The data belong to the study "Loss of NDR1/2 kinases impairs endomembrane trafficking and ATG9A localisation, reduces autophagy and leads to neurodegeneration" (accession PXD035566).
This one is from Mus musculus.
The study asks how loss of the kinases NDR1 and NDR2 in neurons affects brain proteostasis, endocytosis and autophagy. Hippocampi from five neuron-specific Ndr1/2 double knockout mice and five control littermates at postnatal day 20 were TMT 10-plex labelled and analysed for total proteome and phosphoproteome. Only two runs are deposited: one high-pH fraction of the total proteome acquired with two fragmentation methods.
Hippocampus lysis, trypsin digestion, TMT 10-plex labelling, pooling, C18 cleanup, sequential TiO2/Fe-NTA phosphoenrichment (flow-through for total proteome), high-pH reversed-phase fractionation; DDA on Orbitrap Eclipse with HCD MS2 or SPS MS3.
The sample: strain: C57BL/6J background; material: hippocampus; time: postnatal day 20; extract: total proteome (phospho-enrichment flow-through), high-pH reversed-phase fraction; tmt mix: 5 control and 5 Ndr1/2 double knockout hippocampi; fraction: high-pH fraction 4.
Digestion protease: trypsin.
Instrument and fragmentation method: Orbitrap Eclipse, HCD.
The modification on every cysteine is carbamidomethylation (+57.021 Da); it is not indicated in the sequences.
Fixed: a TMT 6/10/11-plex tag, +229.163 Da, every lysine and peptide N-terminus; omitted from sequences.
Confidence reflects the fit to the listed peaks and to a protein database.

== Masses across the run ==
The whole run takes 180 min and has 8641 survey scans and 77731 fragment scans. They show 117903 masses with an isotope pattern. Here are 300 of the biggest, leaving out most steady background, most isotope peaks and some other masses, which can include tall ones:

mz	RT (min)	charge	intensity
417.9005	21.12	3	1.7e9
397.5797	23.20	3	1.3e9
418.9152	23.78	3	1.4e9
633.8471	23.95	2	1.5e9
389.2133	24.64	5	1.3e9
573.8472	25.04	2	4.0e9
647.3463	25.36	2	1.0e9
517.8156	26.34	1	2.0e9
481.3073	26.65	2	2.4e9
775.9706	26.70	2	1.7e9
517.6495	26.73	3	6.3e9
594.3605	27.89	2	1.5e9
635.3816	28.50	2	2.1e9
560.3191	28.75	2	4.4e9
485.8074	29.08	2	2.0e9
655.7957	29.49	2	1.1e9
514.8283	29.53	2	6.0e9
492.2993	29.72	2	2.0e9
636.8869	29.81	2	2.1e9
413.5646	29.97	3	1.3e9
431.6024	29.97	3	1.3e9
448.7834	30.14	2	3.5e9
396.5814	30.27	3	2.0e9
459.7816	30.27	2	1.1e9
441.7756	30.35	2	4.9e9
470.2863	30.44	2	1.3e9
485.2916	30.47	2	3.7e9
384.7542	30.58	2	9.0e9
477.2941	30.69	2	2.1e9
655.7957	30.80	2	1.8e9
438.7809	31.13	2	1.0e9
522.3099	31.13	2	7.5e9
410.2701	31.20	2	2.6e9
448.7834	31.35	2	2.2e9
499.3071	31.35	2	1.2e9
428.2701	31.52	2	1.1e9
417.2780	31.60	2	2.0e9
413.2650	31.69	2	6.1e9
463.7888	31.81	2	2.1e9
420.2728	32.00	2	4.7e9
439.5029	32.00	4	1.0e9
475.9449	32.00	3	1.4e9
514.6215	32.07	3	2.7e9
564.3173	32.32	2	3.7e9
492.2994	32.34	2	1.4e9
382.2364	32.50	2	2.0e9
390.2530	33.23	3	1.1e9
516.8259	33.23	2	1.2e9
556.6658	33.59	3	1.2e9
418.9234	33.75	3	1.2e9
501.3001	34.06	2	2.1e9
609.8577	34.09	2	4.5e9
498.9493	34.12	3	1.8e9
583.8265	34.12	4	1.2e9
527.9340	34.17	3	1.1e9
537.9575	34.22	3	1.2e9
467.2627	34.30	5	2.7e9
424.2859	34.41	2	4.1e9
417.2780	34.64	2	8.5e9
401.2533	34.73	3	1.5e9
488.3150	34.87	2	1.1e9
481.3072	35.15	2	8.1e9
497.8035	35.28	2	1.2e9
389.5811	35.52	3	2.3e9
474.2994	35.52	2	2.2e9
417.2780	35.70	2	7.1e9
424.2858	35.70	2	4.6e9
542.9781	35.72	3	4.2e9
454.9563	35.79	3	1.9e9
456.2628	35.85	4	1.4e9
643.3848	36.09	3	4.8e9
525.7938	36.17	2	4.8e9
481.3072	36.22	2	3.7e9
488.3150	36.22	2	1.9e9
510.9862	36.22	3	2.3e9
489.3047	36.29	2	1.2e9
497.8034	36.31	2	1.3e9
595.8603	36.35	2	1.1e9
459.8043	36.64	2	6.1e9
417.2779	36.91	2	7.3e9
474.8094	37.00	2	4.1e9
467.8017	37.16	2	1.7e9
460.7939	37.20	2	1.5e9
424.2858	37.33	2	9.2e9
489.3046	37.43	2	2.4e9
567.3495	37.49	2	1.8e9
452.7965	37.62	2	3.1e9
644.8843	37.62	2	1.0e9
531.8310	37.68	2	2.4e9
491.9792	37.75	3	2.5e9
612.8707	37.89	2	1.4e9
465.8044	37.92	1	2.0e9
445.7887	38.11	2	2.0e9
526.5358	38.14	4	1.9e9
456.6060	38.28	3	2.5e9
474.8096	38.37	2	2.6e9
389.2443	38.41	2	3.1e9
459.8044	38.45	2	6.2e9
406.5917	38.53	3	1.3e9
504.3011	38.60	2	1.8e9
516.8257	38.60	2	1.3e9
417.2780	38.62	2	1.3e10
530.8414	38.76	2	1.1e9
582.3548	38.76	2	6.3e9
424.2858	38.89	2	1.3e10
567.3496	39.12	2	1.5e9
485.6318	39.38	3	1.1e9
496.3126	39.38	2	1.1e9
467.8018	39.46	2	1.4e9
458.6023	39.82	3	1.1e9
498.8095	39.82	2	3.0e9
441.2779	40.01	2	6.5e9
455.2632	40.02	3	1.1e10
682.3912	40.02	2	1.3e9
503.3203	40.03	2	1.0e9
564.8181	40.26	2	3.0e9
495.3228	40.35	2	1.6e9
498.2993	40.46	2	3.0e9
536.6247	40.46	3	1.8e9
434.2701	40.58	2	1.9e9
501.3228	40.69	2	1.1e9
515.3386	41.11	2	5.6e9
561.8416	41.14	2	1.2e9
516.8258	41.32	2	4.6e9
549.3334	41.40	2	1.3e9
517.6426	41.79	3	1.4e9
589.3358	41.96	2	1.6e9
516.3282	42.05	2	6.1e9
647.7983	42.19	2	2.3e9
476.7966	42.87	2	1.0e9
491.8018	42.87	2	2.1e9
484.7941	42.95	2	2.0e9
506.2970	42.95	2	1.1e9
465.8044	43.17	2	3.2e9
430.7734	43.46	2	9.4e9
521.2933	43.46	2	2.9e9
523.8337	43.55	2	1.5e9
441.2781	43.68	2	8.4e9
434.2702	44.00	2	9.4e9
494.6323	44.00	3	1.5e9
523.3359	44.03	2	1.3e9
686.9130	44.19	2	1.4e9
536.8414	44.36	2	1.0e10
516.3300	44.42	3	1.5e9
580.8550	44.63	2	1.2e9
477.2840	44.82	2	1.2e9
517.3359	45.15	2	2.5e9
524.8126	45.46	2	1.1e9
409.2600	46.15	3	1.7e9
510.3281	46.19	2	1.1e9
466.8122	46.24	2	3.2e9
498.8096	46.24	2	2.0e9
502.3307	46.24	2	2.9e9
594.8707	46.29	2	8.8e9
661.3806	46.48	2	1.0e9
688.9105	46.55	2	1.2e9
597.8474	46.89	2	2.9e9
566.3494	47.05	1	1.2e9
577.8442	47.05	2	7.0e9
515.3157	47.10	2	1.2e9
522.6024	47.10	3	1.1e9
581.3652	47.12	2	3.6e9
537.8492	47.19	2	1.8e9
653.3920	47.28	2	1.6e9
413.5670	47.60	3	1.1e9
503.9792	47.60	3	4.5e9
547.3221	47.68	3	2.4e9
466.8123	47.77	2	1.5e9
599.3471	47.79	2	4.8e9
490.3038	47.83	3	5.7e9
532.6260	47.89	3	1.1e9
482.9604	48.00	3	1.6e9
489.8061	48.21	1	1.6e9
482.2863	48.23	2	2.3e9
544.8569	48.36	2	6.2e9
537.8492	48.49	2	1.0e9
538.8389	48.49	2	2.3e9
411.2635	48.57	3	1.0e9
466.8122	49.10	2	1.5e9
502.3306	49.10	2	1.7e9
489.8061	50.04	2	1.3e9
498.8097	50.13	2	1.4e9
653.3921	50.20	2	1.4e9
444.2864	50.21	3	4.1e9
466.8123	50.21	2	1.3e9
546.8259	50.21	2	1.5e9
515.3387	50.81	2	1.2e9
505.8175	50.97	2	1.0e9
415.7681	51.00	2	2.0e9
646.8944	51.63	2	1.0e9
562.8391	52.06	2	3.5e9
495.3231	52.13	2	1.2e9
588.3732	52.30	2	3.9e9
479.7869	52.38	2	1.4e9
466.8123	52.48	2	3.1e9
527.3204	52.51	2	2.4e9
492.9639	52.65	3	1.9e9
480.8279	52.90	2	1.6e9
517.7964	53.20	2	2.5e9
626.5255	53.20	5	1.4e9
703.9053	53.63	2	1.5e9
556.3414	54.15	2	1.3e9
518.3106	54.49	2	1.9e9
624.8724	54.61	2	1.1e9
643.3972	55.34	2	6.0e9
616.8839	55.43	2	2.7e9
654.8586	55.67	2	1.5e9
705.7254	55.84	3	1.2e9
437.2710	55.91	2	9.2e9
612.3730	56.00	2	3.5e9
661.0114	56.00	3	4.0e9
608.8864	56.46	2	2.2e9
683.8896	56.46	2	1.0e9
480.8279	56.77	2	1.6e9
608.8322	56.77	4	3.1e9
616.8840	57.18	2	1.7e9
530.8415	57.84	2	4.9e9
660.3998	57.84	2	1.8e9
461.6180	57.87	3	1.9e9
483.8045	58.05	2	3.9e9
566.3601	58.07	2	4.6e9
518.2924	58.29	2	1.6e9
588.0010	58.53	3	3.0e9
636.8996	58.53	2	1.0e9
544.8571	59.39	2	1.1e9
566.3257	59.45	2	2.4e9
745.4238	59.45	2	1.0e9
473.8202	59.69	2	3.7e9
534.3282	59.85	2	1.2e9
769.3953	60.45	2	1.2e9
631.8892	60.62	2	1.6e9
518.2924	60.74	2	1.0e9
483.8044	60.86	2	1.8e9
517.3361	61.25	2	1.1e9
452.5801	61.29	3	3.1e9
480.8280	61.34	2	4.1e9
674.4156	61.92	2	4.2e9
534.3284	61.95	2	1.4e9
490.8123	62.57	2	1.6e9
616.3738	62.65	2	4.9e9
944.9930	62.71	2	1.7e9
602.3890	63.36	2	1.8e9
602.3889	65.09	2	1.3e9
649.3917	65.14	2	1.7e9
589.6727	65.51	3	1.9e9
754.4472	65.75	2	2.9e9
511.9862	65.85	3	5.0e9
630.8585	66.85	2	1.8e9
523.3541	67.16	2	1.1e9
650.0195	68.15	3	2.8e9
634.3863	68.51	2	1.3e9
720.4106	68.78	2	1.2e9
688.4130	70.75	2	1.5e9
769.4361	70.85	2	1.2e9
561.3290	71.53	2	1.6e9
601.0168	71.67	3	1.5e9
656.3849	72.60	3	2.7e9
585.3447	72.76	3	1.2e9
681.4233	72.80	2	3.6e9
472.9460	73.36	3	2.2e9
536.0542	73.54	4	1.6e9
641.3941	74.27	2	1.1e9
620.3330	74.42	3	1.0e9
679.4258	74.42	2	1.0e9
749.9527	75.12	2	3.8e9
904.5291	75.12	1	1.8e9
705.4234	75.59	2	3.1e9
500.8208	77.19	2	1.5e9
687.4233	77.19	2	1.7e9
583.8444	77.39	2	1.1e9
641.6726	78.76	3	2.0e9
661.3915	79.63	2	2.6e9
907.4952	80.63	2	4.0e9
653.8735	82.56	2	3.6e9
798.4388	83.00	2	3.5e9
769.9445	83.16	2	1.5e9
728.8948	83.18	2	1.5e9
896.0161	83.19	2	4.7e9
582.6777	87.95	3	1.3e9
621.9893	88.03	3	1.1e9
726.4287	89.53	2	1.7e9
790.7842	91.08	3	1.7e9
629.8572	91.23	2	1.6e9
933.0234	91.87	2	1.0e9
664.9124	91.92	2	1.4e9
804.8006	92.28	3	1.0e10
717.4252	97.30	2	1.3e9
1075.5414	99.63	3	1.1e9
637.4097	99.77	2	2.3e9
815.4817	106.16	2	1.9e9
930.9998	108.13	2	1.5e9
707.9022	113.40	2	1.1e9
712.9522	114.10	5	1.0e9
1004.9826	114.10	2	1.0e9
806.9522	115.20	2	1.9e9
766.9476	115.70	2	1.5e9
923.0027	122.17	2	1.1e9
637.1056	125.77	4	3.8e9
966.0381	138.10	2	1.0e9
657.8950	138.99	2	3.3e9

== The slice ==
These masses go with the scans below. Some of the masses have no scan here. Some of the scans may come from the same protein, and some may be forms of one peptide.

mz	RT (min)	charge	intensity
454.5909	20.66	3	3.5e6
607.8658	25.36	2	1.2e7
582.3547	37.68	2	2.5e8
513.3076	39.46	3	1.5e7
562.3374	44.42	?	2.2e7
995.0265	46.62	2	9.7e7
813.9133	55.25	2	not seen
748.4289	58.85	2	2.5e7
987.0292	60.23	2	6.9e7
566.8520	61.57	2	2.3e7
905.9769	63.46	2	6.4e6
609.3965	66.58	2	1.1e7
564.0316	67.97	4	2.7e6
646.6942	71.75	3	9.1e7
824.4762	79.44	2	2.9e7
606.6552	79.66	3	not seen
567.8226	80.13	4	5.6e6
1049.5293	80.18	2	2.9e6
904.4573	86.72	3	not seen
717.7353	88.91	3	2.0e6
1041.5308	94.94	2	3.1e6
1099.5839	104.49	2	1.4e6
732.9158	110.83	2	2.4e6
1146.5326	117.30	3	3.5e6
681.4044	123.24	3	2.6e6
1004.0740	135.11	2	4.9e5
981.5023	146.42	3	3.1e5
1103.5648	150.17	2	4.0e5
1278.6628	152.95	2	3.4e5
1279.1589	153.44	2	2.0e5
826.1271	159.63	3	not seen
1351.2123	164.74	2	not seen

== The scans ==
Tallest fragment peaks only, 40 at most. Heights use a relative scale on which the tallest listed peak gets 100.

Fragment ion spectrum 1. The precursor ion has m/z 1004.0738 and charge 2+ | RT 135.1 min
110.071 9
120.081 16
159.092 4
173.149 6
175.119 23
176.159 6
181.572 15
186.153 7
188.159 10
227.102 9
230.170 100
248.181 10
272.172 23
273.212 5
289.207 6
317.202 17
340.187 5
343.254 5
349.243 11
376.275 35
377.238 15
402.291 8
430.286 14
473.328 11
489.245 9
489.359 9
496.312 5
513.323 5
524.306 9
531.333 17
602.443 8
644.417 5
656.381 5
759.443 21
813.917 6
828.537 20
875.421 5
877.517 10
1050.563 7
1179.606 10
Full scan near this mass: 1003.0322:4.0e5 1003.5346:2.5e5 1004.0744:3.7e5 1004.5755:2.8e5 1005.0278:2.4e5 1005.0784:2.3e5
Suggested sequence: SLTLDTW(+3.99)EPELLK
Chance of being right: 0.90
Protein: Arf-GAP with coiled-coil, ANK repeat and PH domain-containing protein 2 (Acap2, Q6ZQK5)
Peak assignments:
y1: 376.275
y2: 489.359
y3: 602.443
y5: 828.537
b1: 317.202
b2: 430.286
b3: 531.333
b4: 644.417
b5: 759.443
b7: 1050.563
b8: 1179.606
b3-H2O: 513.323
a1: 289.207
a2: 402.291
int PEL: 340.187
imm(W): 159.092
whole tag: 230.170

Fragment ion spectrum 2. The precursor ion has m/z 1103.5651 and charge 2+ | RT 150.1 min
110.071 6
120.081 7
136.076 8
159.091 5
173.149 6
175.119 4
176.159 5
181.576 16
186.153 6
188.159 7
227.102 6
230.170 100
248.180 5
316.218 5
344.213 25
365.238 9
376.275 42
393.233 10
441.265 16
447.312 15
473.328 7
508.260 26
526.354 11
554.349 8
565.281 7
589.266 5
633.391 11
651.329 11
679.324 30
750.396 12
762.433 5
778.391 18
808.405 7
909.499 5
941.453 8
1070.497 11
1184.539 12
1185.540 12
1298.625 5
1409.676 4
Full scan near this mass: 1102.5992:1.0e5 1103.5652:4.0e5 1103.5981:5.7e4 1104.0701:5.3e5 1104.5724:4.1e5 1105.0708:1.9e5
Suggested sequence: YDGNVYENLFEWAK
Chance of being right: 0.99
Protein: Peroxisomal acyl-coenzyme A oxidase 1 (Acox1, Q9R0H0)
Peak assignments:
y1: 376.275
y2: 447.312
y3: 633.391
y4: 762.433
y5: 909.499
b1: 393.233
b2: 508.260
b3: 565.281
b4: 679.324
b5: 778.391
b6: 941.453
b7: 1070.497
b8: 1184.539
a1: 365.238
a4: 651.329
a5: 750.396
imm(F): 120.081
imm(Y): 136.076
imm(W): 159.091
whole tag: 230.170
b8 iso1: 1185.540

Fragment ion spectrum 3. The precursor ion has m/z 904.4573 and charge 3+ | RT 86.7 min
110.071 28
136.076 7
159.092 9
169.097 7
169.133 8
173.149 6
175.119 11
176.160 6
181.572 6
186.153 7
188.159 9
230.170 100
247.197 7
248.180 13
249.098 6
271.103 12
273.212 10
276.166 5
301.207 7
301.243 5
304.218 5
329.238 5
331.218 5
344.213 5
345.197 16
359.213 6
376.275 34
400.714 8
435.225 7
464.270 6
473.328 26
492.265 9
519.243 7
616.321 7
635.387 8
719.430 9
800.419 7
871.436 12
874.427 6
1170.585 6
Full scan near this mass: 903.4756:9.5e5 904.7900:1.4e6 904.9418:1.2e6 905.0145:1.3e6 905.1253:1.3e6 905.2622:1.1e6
Suggested sequence: no reliable match

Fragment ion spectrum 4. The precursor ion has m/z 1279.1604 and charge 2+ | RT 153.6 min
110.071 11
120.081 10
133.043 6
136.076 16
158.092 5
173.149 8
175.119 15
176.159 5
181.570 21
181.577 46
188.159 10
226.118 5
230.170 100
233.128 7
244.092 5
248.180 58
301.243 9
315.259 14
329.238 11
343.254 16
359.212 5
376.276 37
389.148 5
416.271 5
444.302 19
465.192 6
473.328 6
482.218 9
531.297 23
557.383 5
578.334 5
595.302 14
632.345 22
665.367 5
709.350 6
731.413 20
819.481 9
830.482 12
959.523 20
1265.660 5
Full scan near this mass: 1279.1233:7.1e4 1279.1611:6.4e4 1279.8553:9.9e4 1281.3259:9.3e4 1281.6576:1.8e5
Suggested sequence: LTIFDEEVDPDAGLFSSDK at M+1
Chance of being right: 0.90
Protein: HCLS1-binding protein 3 (Hs1bp3, Q3TC93)
Peak assignments:
y1: 376.276
y3: 578.334
y4: 665.367
y10: 1265.660
b1: 343.254
b2: 444.302
b3: 557.383
b5: 819.481
a1: 315.259
int DAG: 244.092
imm(F): 120.081
whole tag: 230.170

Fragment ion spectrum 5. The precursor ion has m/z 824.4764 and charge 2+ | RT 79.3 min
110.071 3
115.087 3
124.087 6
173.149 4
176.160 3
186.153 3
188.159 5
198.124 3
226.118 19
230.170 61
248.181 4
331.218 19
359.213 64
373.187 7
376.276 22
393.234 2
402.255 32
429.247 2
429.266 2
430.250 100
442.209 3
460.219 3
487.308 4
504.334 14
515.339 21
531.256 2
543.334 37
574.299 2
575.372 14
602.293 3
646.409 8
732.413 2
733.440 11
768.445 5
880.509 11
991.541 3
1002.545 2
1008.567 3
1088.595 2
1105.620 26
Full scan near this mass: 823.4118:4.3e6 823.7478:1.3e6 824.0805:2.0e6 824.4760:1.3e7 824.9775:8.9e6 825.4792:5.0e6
Suggested sequence: EAIPQFSAAQK
Chance of being right: 0.99
Protein: Protein tweety homolog 1 (Ttyh1, Q9D3A9)
Peak assignments:
y1: 376.276
y2: 504.334
y3: 575.372
y4: 646.409
y5: 733.440
y6: 880.509
y7: 1008.567
y8: 1105.620
b1: 359.213
b2: 430.250
b3: 543.334
b5: 768.445
b7: 1002.545
y2-NH3: 487.308
y7-NH3: 991.541
y8-NH3: 1088.595
a1: 331.218
a2: 402.255
a3: 515.339
int PQ-CO: 198.124
int PQ: 226.118
int PQF: 373.187
int PQFS: 460.219
int PQFSA: 531.256
int PQFSAA: 602.293
whole tag: 230.170

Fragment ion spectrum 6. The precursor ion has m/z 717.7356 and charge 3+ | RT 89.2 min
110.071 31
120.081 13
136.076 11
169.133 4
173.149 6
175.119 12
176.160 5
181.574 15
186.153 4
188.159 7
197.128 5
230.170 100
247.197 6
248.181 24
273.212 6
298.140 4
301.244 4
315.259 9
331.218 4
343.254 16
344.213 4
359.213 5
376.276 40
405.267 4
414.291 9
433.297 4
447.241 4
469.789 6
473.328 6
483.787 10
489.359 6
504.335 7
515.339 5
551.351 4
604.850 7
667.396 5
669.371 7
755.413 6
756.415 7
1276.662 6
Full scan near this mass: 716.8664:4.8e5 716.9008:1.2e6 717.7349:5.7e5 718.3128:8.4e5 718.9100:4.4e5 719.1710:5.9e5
Suggested sequence: KYSEIEEFYQK
Chance of being right: 0.99
Protein: HCLS1-binding protein 3 (Hs1bp3, Q3TC93)
Peak assignments:
y1: 376.276
y2: 504.335
y3: 667.396
b4^2: 483.787
b6^2: 604.850
b7^2: 669.371
imm(F): 120.081
imm(Y): 136.076
whole tag: 230.170

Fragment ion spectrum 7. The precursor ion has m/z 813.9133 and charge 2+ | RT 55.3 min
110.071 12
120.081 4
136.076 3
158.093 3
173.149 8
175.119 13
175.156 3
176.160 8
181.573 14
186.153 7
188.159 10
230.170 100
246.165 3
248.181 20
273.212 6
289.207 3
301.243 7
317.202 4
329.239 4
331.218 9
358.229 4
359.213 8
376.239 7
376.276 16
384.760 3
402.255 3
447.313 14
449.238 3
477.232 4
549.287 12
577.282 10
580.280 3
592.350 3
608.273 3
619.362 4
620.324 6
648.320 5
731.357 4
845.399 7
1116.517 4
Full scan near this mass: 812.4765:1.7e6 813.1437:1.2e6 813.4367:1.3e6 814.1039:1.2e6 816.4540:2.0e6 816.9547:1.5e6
Suggested sequence: SCMLQADSEK
Chance of being right: 0.55
Protein: Arf-GAP with coiled-coil, ANK repeat and PH domain-containing protein 2 (Acap2, Q6ZQK5), if the peptide is right
Peak assignments:
y1: 376.276
y3: 592.350
b1: 317.202
b2: 477.232
b3: 608.273
a1: 289.207
a2: 449.238
a3: 580.280
whole tag: 230.170

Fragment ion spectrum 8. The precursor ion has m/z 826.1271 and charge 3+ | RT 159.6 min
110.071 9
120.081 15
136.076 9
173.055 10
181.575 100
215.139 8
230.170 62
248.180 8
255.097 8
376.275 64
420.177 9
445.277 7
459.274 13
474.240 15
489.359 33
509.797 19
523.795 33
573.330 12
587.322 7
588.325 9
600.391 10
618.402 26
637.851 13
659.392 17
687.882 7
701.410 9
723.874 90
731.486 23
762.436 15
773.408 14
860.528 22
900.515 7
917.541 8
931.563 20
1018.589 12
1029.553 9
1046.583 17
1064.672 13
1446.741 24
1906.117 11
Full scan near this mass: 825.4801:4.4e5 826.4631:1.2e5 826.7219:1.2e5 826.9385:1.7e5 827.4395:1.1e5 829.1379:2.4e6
Suggested sequence: FRAALEEVEGDVAELELK
Chance of being right: 0.99
Protein: Arf-GAP with coiled-coil, ANK repeat and PH domain-containing protein 2 (Acap2, Q6ZQK5)
Peak assignments:
y1: 376.275
y2: 489.359
y3: 618.402
y4: 731.486
y5: 860.528
y6: 931.563
b6: 917.541
b6^2: 459.274
b7: 1046.583
b7^2: 523.795
b8^2: 573.330
b9^2: 637.851
b11: 1446.741
b11^2: 723.874
b12^2: 773.408
y3-H2O: 600.391
b6-NH3: 900.515
b7-NH3: 1029.553
a7: 1018.589
int GD: 173.055
imm(F): 120.081
whole tag: 230.170

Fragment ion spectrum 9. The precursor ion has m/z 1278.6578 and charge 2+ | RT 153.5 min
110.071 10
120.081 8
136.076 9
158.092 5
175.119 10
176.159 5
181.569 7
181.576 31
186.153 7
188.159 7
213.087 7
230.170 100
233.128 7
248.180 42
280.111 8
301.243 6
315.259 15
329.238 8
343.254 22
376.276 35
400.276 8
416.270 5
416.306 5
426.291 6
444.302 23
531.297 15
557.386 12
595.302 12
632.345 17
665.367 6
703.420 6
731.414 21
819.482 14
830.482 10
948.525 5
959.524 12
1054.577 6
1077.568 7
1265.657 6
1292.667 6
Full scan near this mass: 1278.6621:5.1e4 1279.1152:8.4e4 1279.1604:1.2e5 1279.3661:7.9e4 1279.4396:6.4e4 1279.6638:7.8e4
Suggested sequence: LTIFDEEVDPDAGLFSSDK
Chance of being right: 0.99
Protein: HCLS1-binding protein 3 (Hs1bp3, Q3TC93)
Peak assignments:
y1: 376.276
y4: 665.367
y10: 1265.657
b1: 343.254
b2: 444.302
b3: 557.386
b5: 819.482
b6: 948.525
b7: 1077.568
b2-H2O: 426.291
a1: 315.259
a2: 416.306
imm(F): 120.081
whole tag: 230.170

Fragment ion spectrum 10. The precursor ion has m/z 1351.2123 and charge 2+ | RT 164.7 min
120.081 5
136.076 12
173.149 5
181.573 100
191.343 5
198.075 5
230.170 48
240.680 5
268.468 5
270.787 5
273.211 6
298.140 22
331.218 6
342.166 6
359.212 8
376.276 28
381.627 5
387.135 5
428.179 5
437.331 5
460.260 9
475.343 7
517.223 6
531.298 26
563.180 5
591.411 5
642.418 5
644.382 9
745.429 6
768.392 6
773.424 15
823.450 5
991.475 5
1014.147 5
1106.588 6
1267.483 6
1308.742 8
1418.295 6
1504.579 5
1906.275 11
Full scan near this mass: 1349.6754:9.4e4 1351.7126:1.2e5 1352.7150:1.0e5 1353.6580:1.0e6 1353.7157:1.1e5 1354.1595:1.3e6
Suggested sequence: no confident match

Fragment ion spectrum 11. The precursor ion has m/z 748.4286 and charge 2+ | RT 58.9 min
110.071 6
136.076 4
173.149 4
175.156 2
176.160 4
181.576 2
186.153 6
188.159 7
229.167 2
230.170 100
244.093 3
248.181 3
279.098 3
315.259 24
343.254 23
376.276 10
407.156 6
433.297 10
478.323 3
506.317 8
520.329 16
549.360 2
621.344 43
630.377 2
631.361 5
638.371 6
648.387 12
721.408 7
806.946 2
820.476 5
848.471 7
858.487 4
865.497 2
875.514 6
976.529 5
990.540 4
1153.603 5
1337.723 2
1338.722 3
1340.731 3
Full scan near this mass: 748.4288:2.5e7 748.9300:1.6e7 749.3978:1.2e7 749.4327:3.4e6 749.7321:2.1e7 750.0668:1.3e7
Suggested sequence: IYDQVQSGK
Chance of being right: 0.99
Protein: Peroxisomal acyl-coenzyme A oxidase 1 (Acox1, Q9R0H0)
Peak assignments:
y1: 376.276
y2: 433.297
y3: 520.329
y4: 648.387
y6: 875.514
y7: 990.540
y8: 1153.603
b1: 343.254
b2: 506.317
b3: 621.344
b5: 848.471
b6: 976.529
y4-H2O: 630.377
y4-NH3: 631.361
y6-NH3: 858.487
a1: 315.259
a2: 478.323
a5: 820.476
int DQ: 244.093
int YD: 279.098
int YDQ: 407.156
imm(Y): 136.076
whole tag: 230.170

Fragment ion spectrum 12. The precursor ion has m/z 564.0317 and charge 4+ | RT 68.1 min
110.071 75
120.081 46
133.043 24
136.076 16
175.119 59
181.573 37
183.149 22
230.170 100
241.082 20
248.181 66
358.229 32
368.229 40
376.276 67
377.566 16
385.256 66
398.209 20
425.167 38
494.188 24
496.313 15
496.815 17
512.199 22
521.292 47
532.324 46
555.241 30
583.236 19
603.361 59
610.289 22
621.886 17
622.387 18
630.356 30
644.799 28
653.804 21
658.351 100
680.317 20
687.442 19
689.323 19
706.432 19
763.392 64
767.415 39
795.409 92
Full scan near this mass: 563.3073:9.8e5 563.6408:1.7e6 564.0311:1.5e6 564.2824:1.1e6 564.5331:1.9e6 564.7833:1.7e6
Suggested sequence: QYHHPPDDSALCAFPIR
Chance of being right: 0.99
Protein: Plexin-A2 (Plxna2, P70207)
Peak assignments:
y1: 175.119
y3: 385.256
y4: 532.324
y5: 603.361
y6: 763.392
b1: 358.229
b2: 521.292
b3: 658.351
b4: 795.409
b4^2: 398.209
b8^2: 610.289
b9^2: 653.804
b10^2: 689.323
y3-NH3: 368.229
b9-H2O^2: 644.799
b10-H2O^2: 680.317
a3: 630.356
a4: 767.415
int PPDD: 425.167
int PPDDS: 512.199
int PPDDSA: 583.236
imm(H): 110.071
imm(F): 120.081
imm(C(cam)): 133.043
imm(Y): 136.076
whole tag: 230.170

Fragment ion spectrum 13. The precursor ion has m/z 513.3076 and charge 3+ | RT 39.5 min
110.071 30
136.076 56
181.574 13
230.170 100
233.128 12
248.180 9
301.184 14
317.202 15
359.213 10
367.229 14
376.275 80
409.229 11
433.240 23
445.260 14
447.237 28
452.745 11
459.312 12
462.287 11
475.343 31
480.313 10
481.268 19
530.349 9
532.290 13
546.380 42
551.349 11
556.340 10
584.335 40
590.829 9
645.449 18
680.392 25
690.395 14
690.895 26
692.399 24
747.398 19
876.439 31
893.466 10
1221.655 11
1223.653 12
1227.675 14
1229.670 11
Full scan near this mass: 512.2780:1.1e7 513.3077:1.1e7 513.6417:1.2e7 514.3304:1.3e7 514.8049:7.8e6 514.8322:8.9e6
Suggested sequence: SQRYEVAVK
Chance of being right: 0.99
Protein: Peroxisomal acyl-coenzyme A oxidase 1 (Acox1, Q9R0H0)
Peak assignments:
y1: 376.275
y2: 475.343
y3: 546.380
y4: 645.449
b1: 317.202
b2: 445.260
b3^2: 301.184
b5: 893.466
b5^2: 447.237
b7^2: 532.290
b3-NH3: 584.335
b4-NH3: 747.398
b5-NH3: 876.439
imm(Y): 136.076
whole tag: 230.170

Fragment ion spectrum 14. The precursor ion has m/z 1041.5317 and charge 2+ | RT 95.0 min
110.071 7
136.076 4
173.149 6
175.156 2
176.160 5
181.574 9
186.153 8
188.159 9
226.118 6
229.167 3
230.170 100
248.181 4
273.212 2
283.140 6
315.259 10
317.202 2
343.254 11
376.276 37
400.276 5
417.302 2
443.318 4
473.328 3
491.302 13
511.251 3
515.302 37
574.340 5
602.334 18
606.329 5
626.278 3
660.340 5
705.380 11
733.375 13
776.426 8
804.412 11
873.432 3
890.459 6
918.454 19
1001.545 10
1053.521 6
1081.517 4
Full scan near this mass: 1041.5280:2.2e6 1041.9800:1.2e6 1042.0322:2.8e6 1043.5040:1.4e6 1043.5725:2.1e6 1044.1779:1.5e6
Suggested sequence: LGDSMANYPQGLDDK
Chance of being right: 0.99
Protein: Neuritin (Nrn1, Q8CFV4)
Peak assignments:
y1: 376.276
y2: 491.302
y3: 606.329
y7: 1001.545
b1: 343.254
b2: 400.276
b3: 515.302
b4: 602.334
b5: 733.375
b6: 804.412
b7: 918.454
b8: 1081.517
a1: 315.259
a4: 574.340
a5: 705.380
a7: 890.459
a8: 1053.521
int PQ: 226.118
int PQG: 283.140
int PQGLD: 511.251
int PQGLDD: 626.278
imm(Y): 136.076
whole tag: 230.170

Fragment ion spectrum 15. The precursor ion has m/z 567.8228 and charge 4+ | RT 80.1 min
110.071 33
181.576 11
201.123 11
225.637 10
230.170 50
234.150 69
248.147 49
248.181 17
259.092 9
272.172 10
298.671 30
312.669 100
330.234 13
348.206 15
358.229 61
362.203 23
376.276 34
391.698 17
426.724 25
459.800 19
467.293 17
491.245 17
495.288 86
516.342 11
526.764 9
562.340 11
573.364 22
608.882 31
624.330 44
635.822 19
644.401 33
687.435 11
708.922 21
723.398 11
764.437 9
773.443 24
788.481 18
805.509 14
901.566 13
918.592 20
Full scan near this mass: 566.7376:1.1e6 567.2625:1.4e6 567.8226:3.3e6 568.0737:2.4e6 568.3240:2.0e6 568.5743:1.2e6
Suggested sequence: QHEVEEAANILTATRK
Chance of being right: 0.99
Protein: Arf-GAP with coiled-coil, ANK repeat and PH domain-containing protein 2 (Acap2, Q6ZQK5)
Peak assignments:
y1: 376.276
y5: 805.509
y6: 918.592
y6^2: 459.800
y7^2: 516.342
y8^2: 573.364
y9^2: 608.882
y10^2: 644.401
y11^2: 708.922
y12^2: 773.443
b1: 358.229
b2: 495.288
b2^2: 248.147
b3: 624.330
b3^2: 312.669
b4: 723.398
b4^2: 362.203
b5^2: 426.724
b6^2: 491.245
b7^2: 526.764
y4-NH3: 687.435
y5-NH3: 788.481
y6-NH3: 901.566
y12-H2O^2: 764.437
a1: 330.234
a2: 467.293
int EE: 259.092
imm(H): 110.071
whole tag: 230.170

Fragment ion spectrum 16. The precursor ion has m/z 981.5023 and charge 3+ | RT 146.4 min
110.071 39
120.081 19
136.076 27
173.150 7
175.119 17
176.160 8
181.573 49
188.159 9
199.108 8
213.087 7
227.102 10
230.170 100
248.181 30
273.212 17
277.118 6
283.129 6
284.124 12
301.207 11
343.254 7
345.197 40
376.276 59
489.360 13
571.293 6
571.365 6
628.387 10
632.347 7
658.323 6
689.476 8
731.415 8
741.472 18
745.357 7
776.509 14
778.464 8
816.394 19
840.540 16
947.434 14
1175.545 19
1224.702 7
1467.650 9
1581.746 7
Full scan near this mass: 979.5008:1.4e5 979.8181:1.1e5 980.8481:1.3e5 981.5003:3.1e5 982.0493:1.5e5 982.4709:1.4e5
Suggested sequence: DPESSAMLDYELHSDFVSSLIK at M+1
Chance of being right: 0.99
Protein: Plexin-A2 (Plxna2, P70207)
Peak assignments:
y1: 376.276
y2: 489.360
y4: 689.476
y5: 776.509
y9: 1224.702
b1: 345.197
b3: 571.293
b4: 658.323
b5: 745.357
b6: 816.394
b7: 947.434
b9: 1175.545
b11: 1467.650
int PE-CO: 199.108
int PE: 227.102
imm(H): 110.071
imm(F): 120.081
imm(Y): 136.076
whole tag: 230.170

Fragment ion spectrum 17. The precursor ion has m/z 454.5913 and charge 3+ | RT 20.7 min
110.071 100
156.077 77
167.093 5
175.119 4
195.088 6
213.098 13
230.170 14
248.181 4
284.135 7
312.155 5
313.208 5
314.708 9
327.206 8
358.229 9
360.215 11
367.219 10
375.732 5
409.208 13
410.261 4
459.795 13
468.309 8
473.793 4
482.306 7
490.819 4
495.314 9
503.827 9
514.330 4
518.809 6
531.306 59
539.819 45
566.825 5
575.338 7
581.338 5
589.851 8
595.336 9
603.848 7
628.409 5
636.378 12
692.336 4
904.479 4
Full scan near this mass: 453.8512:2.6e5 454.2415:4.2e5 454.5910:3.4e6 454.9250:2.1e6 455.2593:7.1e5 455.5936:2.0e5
Suggested sequence: QRRPPVDAGH
Chance of being right: 0.99
Protein: Small integral membrane protein 13 (Smim13, E9Q942)
Peak assignments:
y1: 156.077
y2: 213.098
y3: 284.135
y7: 692.336
b1: 358.229
b2: 514.330
b6^2: 482.306
b7^2: 539.819
b8^2: 575.338
b9^2: 603.848
y2-H2O: 195.088
b3-NH3^2: 327.206
b4-NH3^2: 375.732
b6-NH3^2: 473.793
b7-NH3^2: 531.306
b8-NH3^2: 566.825
b9-NH3^2: 595.336
int PVD: 312.155
int RR: 313.208
int PPVD: 409.208
int RRP: 410.261
imm(H): 110.071
whole tag: 230.170

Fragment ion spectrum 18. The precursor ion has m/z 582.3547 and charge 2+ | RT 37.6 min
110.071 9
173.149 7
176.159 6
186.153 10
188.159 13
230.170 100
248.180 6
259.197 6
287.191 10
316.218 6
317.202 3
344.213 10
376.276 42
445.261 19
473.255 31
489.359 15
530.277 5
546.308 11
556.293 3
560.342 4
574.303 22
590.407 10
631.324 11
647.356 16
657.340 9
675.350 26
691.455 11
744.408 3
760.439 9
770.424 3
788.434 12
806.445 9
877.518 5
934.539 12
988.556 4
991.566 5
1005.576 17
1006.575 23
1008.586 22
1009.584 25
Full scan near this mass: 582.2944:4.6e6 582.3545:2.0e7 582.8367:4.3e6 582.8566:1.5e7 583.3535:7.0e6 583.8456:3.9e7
Suggested sequence: GGETTLK
Chance of being right: 0.99
Protein: Protein NDRG2 (Ndrg2, Q9QYG0)
Peak assignments:
y1: 376.276
y2: 489.359
y3: 590.407
y4: 691.455
y6: 877.518
b1: 287.191
b2: 344.213
b3: 473.255
b4: 574.303
b5: 675.350
b6: 788.434
b4-H2O: 556.293
b5-H2O: 657.340
b6-H2O: 770.424
a1: 259.197
a2: 316.218
a3: 445.261
a4: 546.308
a5: 647.356
a6: 760.439
whole tag: 230.170

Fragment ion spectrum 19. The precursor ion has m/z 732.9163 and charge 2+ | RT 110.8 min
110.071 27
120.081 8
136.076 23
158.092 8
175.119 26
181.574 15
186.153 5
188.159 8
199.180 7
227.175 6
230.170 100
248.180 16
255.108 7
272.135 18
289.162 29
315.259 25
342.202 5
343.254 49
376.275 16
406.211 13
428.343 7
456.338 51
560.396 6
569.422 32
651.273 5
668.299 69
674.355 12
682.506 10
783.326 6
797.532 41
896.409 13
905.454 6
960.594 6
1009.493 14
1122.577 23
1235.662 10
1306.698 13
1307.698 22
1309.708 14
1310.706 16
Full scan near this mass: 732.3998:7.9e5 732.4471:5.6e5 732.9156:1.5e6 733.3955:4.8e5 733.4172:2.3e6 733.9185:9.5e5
Suggested sequence: LLIIDYSENR
Chance of being right: 0.99
Protein: Plexin-A2 (Plxna2, P70207)
Peak assignments:
y1: 175.119
y2: 289.162
y5: 668.299
y6: 783.326
y7: 896.409
y8: 1009.493
y9: 1122.577
b1: 343.254
b2: 456.338
b3: 569.422
b4: 682.506
b5: 797.532
b6: 960.594
y1-NH3: 158.092
y2-NH3: 272.135
y5-NH3: 651.273
a1: 315.259
a2: 428.343
int LI-CO: 199.180
int LI: 227.175
int IID: 342.202
imm(Y): 136.076
whole tag: 230.170

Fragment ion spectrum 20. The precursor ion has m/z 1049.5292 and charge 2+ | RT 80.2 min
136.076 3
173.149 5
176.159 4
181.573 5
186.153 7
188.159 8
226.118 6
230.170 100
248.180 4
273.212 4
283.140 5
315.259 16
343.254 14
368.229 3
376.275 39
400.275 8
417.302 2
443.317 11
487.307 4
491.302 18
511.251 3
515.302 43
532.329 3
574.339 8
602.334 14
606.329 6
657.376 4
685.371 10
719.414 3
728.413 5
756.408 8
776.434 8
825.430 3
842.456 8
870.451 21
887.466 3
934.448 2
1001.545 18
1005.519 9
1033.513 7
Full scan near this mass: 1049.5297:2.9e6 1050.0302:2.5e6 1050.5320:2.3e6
Against scan 14, this peptide measures about 15.99 Da heavier. Recurring here: that scan's b1, b2, b3, b4, y1, y2, y3 and y7. Moved by the same mass: scan 14's b7 to 934.448.
Suggested sequence: LGDSM(+15.99)ANYPQGLDDK
Chance of being right: 0.99
Protein: Neuritin (Nrn1, Q8CFV4)
Peak assignments:
y1: 376.275
y2: 491.302
y3: 606.329
y4: 719.414
y5: 776.434
y7: 1001.545
b1: 343.254
b2: 400.275
b3: 515.302
b4: 602.334
b7: 934.448
y6-NH3: 887.466
b5-CH4SO: 685.371
b6-CH4SO: 756.408
b7-CH4SO: 870.451
b8-CH4SO: 1033.513
a1: 315.259
a3: 487.307
a4: 574.339
int PQ: 226.118
int PQG: 283.140
int PQGLD: 511.251
imm(Y): 136.076
whole tag: 230.170

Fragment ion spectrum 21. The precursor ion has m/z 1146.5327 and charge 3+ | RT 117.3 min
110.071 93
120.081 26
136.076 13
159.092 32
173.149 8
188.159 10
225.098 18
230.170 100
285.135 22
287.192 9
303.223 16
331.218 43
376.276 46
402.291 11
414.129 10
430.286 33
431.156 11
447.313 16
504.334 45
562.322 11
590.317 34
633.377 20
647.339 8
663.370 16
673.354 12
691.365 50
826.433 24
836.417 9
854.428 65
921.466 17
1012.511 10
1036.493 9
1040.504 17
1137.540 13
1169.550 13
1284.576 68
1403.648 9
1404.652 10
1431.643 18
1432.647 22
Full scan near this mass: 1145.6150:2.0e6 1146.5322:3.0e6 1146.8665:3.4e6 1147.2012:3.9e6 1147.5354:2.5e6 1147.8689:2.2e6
Suggested sequence: TVCTYWEDFHSCTVTALTDCQEGAK
Chance of being right: 0.99
Protein: Neuritin (Nrn1, Q8CFV4)
Peak assignments:
y1: 376.276
y2: 447.313
y3: 504.334
y4: 633.377
y6: 921.466
y7: 1036.493
y8: 1137.540
b1: 331.218
b2: 430.286
b3: 590.317
b4: 691.365
b5: 854.428
b6: 1040.504
b7: 1169.550
b8: 1284.576
b9: 1431.643
b4-H2O: 673.354
b5-H2O: 836.417
a1: 303.223
a2: 402.291
a3: 562.322
a4: 663.370
a5: 826.433
a6: 1012.511
a9: 1403.648
int HS: 225.098
int FH: 285.135
int WED: 431.156
imm(H): 110.071
imm(F): 120.081
imm(Y): 136.076
imm(W): 159.092
whole tag: 230.170
a9 iso1: 1404.652
b9 iso1: 1432.647

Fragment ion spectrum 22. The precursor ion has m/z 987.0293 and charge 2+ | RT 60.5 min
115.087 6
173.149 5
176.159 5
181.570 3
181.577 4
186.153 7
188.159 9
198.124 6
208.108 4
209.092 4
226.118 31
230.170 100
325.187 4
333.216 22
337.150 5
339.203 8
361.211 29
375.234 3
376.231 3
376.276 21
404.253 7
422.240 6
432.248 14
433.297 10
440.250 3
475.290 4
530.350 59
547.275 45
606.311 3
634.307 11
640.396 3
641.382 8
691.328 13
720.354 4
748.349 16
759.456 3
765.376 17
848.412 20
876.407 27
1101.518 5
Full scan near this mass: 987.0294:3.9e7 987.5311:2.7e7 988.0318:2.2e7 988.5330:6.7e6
Suggested sequence: MADSGGQPQLTQPGK
Chance of being right: 0.99
Protein: Protein NDRG2 (Ndrg2, Q9QYG0)
Peak assignments:
y1: 376.276
y2: 433.297
y3: 530.350
y5: 759.456
b1: 361.211
b2: 432.248
b3: 547.275
b4: 634.307
b5: 691.328
b6: 748.349
b7: 876.407
b9: 1101.518
y4-H2O: 640.396
y4-NH3: 641.382
a1: 333.216
a2: 404.253
a4: 606.311
a6: 720.354
a7: 848.412
int QP-CO: 198.124
int QP: 226.118
int PQL: 339.203
int PQLT: 440.250
whole tag: 230.170

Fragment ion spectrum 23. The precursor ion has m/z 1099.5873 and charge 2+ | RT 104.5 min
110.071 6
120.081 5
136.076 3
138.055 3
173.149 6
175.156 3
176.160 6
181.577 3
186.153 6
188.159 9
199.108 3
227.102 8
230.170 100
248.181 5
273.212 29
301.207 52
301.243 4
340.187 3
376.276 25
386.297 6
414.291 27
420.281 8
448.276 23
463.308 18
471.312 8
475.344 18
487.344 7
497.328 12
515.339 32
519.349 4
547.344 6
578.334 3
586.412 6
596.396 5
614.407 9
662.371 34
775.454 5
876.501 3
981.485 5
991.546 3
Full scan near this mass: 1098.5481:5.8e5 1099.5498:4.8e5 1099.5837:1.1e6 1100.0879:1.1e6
Suggested sequence: AFVDLTNQVSCSGDVK
Chance of being right: 0.90
Protein: Phosphoacetylglucosamine mutase (Pgm3, Q9CYR6)
Peak assignments:
y1: 376.276
y2: 475.344
y7: 981.485
b1: 301.207
b2: 448.276
b3: 547.344
b4: 662.371
b5: 775.454
b6: 876.501
a1: 273.212
a2: 420.281
a3: 519.349
imm(F): 120.081
whole tag: 230.170

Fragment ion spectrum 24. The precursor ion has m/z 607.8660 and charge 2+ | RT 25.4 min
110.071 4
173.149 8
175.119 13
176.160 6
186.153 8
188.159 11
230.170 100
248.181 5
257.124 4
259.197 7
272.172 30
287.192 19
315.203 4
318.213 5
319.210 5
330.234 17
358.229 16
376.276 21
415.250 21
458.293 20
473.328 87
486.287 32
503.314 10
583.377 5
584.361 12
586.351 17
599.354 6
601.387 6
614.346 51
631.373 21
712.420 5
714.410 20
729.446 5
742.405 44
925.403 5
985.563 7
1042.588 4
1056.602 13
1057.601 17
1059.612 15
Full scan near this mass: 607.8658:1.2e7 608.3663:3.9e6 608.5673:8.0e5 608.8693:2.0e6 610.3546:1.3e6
Suggested sequence: GAGAQQPK
Chance of being right: 0.99
Protein: Ribosomal RNA processing protein 1 homolog A (Rrp1, P56183)
Peak assignments:
y1: 376.276
y2: 473.328
y3: 601.387
y4: 729.446
b1: 287.192
b2: 358.229
b3: 415.250
b4: 486.287
b5: 614.346
b6: 742.405
y3-H2O: 583.377
y3-NH3: 584.361
y4-NH3: 712.420
a1: 259.197
a2: 330.234
a4: 458.293
a5: 586.351
a6: 714.410
precursor-NH3^2: 599.354
int QQ: 257.124
whole tag: 230.170

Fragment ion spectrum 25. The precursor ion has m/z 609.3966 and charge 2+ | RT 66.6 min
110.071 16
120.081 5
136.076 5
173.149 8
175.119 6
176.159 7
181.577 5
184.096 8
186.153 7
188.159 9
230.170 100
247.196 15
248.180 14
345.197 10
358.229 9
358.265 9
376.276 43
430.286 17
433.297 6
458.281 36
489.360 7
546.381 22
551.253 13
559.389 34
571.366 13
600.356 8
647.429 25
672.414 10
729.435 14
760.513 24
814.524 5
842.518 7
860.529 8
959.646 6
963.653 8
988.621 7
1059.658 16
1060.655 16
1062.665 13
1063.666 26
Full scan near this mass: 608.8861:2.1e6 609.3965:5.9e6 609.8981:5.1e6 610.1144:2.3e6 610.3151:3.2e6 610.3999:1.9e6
Suggested sequence: LDISAIK
Chance of being right: 0.40
Other possibilities: DILGTLK 0.10; LDLASLK 0.10
The fragments do not clearly separate these candidates.
Peak assignments for the first candidate:
y1: 376.276
y2: 489.360
y4: 647.429
y5: 760.513
b2: 458.281
b3: 571.366
b5: 729.435
b6: 842.518
y1-H2O: 358.265
a2: 430.286
a6: 814.524
whole tag: 230.170

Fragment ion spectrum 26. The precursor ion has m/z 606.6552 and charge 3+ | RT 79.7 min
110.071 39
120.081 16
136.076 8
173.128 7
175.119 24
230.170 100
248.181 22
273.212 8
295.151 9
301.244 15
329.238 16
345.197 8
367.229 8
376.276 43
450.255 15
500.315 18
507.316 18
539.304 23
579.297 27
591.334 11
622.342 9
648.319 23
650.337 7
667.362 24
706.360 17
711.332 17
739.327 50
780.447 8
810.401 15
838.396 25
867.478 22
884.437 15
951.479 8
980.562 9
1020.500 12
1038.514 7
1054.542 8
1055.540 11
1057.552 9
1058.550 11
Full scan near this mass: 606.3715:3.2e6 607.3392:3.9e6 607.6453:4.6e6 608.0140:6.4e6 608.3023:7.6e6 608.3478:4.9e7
Suggested sequence: GYECVLSIQGAVHR
Chance of being right: 0.99
Protein: Plexin-A2 (Plxna2, P70207)
Peak assignments:
y1: 175.119
y5: 539.304
y6: 667.362
y7: 780.447
y8: 867.478
y9: 980.562
b2: 450.255
b3: 579.297
b4: 739.327
b5: 838.396
b6: 951.479
b7: 1038.514
y2-NH3: 295.151
y6-NH3: 650.337
b7-H2O: 1020.500
a4: 711.332
a5: 810.401
imm(H): 110.071
imm(Y): 136.076
whole tag: 230.170

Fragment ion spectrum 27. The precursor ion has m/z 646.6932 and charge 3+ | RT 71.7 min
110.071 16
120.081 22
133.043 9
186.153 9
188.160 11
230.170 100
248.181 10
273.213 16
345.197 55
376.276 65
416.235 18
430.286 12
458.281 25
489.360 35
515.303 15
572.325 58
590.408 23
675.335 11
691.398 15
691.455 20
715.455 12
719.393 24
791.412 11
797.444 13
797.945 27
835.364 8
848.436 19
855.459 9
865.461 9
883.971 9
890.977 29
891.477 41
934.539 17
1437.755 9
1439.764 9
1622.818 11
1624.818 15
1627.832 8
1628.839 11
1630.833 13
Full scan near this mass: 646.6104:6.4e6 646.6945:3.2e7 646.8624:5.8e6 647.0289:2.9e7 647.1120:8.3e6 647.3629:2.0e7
Relative to scan 18, the neutral mass is about 774.36 Da heavier. Recurring here: that scan's y1, y2, y3 and y4.
Suggested sequence: DLNFERGGETTLK
Chance of being right: 0.99
Protein: Protein NDRG2 (Ndrg2, Q9QYG0)
Peak assignments:
y1: 376.276
y2: 489.360
y3: 590.408
y4: 691.455
y7: 934.539
y12^2: 797.444
b1: 345.197
b2: 458.281
b3: 572.325
b4: 719.393
b5: 848.436
a2: 430.286
a4: 691.398
imm(F): 120.081
whole tag: 230.170

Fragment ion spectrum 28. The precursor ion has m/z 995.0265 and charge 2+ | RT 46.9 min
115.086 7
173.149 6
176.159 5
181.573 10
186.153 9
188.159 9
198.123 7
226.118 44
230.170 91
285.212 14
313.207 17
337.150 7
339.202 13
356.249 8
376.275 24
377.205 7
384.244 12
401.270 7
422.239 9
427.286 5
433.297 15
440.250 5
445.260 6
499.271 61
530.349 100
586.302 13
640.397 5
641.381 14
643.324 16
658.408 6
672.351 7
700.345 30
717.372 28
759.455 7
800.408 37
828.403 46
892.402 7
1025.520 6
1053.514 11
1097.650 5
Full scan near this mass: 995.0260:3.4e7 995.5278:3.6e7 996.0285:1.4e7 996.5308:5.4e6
Relative to scan 22, the neutral mass is about 15.99 Da heavier. The peaks in common include that scan's y1, y2, y3 and y5. Shifted by that mass: scan 22's b1 to 377.205, b7 to 892.402.
Suggested sequence: M(+15.99)ADSGGQPQLTQPGK
Chance of being right: 0.99
Protein: Protein NDRG2 (Ndrg2, Q9QYG0)
Peak assignments:
y1: 376.275
y2: 433.297
y3: 530.349
y4: 658.408
y5: 759.455
y8: 1097.650
b1: 377.205
b7: 892.402
y4-H2O: 640.397
y4-NH3: 641.381
b2-CH4SO: 384.244
b3-CH4SO: 499.271
b4-CH4SO: 586.302
b5-CH4SO: 643.324
b6-CH4SO: 700.345
b7-CH4SO: 828.403
b9-CH4SO: 1053.514
int PQL: 339.202
int PQLT: 440.250
whole tag: 230.170

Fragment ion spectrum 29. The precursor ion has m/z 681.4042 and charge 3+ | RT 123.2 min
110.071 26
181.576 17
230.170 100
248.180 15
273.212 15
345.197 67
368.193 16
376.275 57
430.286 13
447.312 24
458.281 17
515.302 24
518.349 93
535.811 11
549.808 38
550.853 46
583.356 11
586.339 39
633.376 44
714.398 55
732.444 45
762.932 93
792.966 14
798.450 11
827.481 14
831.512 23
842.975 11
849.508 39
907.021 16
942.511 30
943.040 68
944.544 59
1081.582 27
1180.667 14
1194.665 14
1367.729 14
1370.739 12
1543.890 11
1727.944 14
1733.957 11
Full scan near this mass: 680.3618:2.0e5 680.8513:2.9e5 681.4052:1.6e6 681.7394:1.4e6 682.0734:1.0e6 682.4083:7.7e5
Suggested sequence: DLGAQLDRLVVDAAK
Chance of being right: 0.99
Protein: Arf-GAP with coiled-coil, ANK repeat and PH domain-containing protein 2 (Acap2, Q6ZQK5)
Peak assignments:
y1: 376.275
y2: 447.312
y3: 518.349
y4: 633.376
y5: 732.444
y6: 831.512
y8^2: 550.853
y13^2: 792.966
y14^2: 849.508
b1: 345.197
b2: 458.281
b3: 515.302
b4: 586.339
b5: 714.398
b6: 827.481
b7: 942.511
b8^2: 549.808
b12^2: 762.932
b13^2: 798.450
b8-NH3: 1081.582
b9-NH3: 1194.665
a2: 430.286
whole tag: 230.170

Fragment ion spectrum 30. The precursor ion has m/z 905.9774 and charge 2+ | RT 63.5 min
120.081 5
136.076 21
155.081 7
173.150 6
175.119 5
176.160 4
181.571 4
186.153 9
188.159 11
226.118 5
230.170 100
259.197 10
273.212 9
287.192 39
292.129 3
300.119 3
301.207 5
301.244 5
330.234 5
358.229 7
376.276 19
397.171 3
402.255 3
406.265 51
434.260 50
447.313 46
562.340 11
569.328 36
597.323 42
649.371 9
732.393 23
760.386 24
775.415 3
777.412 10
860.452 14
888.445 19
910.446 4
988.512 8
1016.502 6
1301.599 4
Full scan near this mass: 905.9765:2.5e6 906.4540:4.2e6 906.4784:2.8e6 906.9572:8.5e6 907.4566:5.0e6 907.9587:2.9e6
Suggested sequence: QTSSYNIPASASISR
Chance of being right: 0.60
Protein: Plexin-A2 (Plxna2, P70207), if the peptide is right
Peak assignments:
y1: 175.119
b1: 358.229
b6: 910.446
a1: 330.234
imm(Y): 136.076
whole tag: 230.170
Looks chimeric with: GFYYQQM(+15.99)SDAK (2+, m/z 906.45): y1 376.276, b2 434.260, y2 447.313, y3 562.340, b3 597.323, y4 649.371, b4 760.386, b5 888.445, b6 1016.502

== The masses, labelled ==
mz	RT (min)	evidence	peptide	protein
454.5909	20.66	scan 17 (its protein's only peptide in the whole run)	QRRPPVDAGH	Smim13 (rests on one peptide)
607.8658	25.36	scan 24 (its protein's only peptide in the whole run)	GAGAQQPK	Rrp1 (rests on one peptide)
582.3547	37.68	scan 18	GGETTLK	Ndrg2
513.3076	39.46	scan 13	SQRYEVAVK	Acox1
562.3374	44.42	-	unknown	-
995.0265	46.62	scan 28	M(+15.99)ADSGGQPQLTQPGK	Ndrg2
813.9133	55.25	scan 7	SCMLQADSEK (uncertain)	Acap2, if the peptide is right
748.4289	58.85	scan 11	IYDQVQSGK	Acox1
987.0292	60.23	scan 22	MADSGGQPQLTQPGK	Ndrg2
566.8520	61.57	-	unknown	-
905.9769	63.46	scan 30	QTSSYNIPASASISR (uncertain)	Plxna2, if the peptide is right
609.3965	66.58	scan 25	LDISAIK (only a guess)	-
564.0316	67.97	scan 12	QYHHPPDDSALCAFPIR	Plxna2
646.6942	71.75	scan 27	DLNFERGGETTLK	Ndrg2
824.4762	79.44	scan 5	EAIPQFSAAQK	Ttyh1
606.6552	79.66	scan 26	GYECVLSIQGAVHR	Plxna2
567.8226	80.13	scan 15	QHEVEEAANILTATRK	Acap2
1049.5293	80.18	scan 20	LGDSM(+15.99)ANYPQGLDDK	Nrn1
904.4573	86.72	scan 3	unknown	-
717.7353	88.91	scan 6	KYSEIEEFYQK	Hs1bp3
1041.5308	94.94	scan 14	LGDSMANYPQGLDDK	Nrn1
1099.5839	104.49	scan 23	AFVDLTNQVSCSGDVK	Pgm3
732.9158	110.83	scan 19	LLIIDYSENR	Plxna2
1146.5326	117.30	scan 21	TVCTYWEDFHSCTVTALTDCQEGAK	Nrn1
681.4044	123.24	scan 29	DLGAQLDRLVVDAAK	Acap2
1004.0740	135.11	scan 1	SLTLDTW(+3.99)EPELLK	Acap2
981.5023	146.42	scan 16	DPESSAMLDYELHSDFVSSLIK at M+1	Plxna2
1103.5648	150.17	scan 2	YDGNVYENLFEWAK	Acox1
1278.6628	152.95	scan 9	LTIFDEEVDPDAGLFSSDK	Hs1bp3
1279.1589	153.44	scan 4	LTIFDEEVDPDAGLFSSDK at M+1	Hs1bp3
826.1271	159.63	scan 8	FRAALEEVEGDVAELELK	Acap2
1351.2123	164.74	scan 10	unknown	-

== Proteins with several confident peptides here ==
- Scans 1, 8, 15 and 29: 4 peptides of Arf-GAP with coiled-coil, ANK repeat and PH domain-containing protein 2 (Acap2, Q6ZQK5). These scans cover residues 17-34, 149-164, 219-233 and 453-465 of its 770 residues. Scan 7 may belong here too.
- Scans 2, 11 and 13: 3 peptides of Peroxisomal acyl-coenzyme A oxidase 1 (Acox1, Q9R0H0). These scans cover residues 57-65, 438-446 and 624-637 of its 661 residues.
- Scans 4, 6 and 9: 2 peptides of HCLS1-binding protein 3 (Hs1bp3, Q3TC93). These scans cover residues 70-80 and 233-251 of its 395 residues.
- Scans 12, 16, 19 and 26: 4 peptides of Plexin-A2 (Plxna2, P70207). These scans cover residues 116-125, 206-227, 345-361 and 736-749 of its 1894 residues. Scan 30 may belong here too.
- Scans 14, 20 and 21: 2 peptides of Neuritin (Nrn1, Q8CFV4). These scans cover residues 45-59 and 64-88 of its 142 residues.
- Scans 18, 22, 27 and 28: 3 peptides of Protein NDRG2 (Ndrg2, Q9QYG0). These scans cover residues 242-254 and 288-302 of its 371 residues.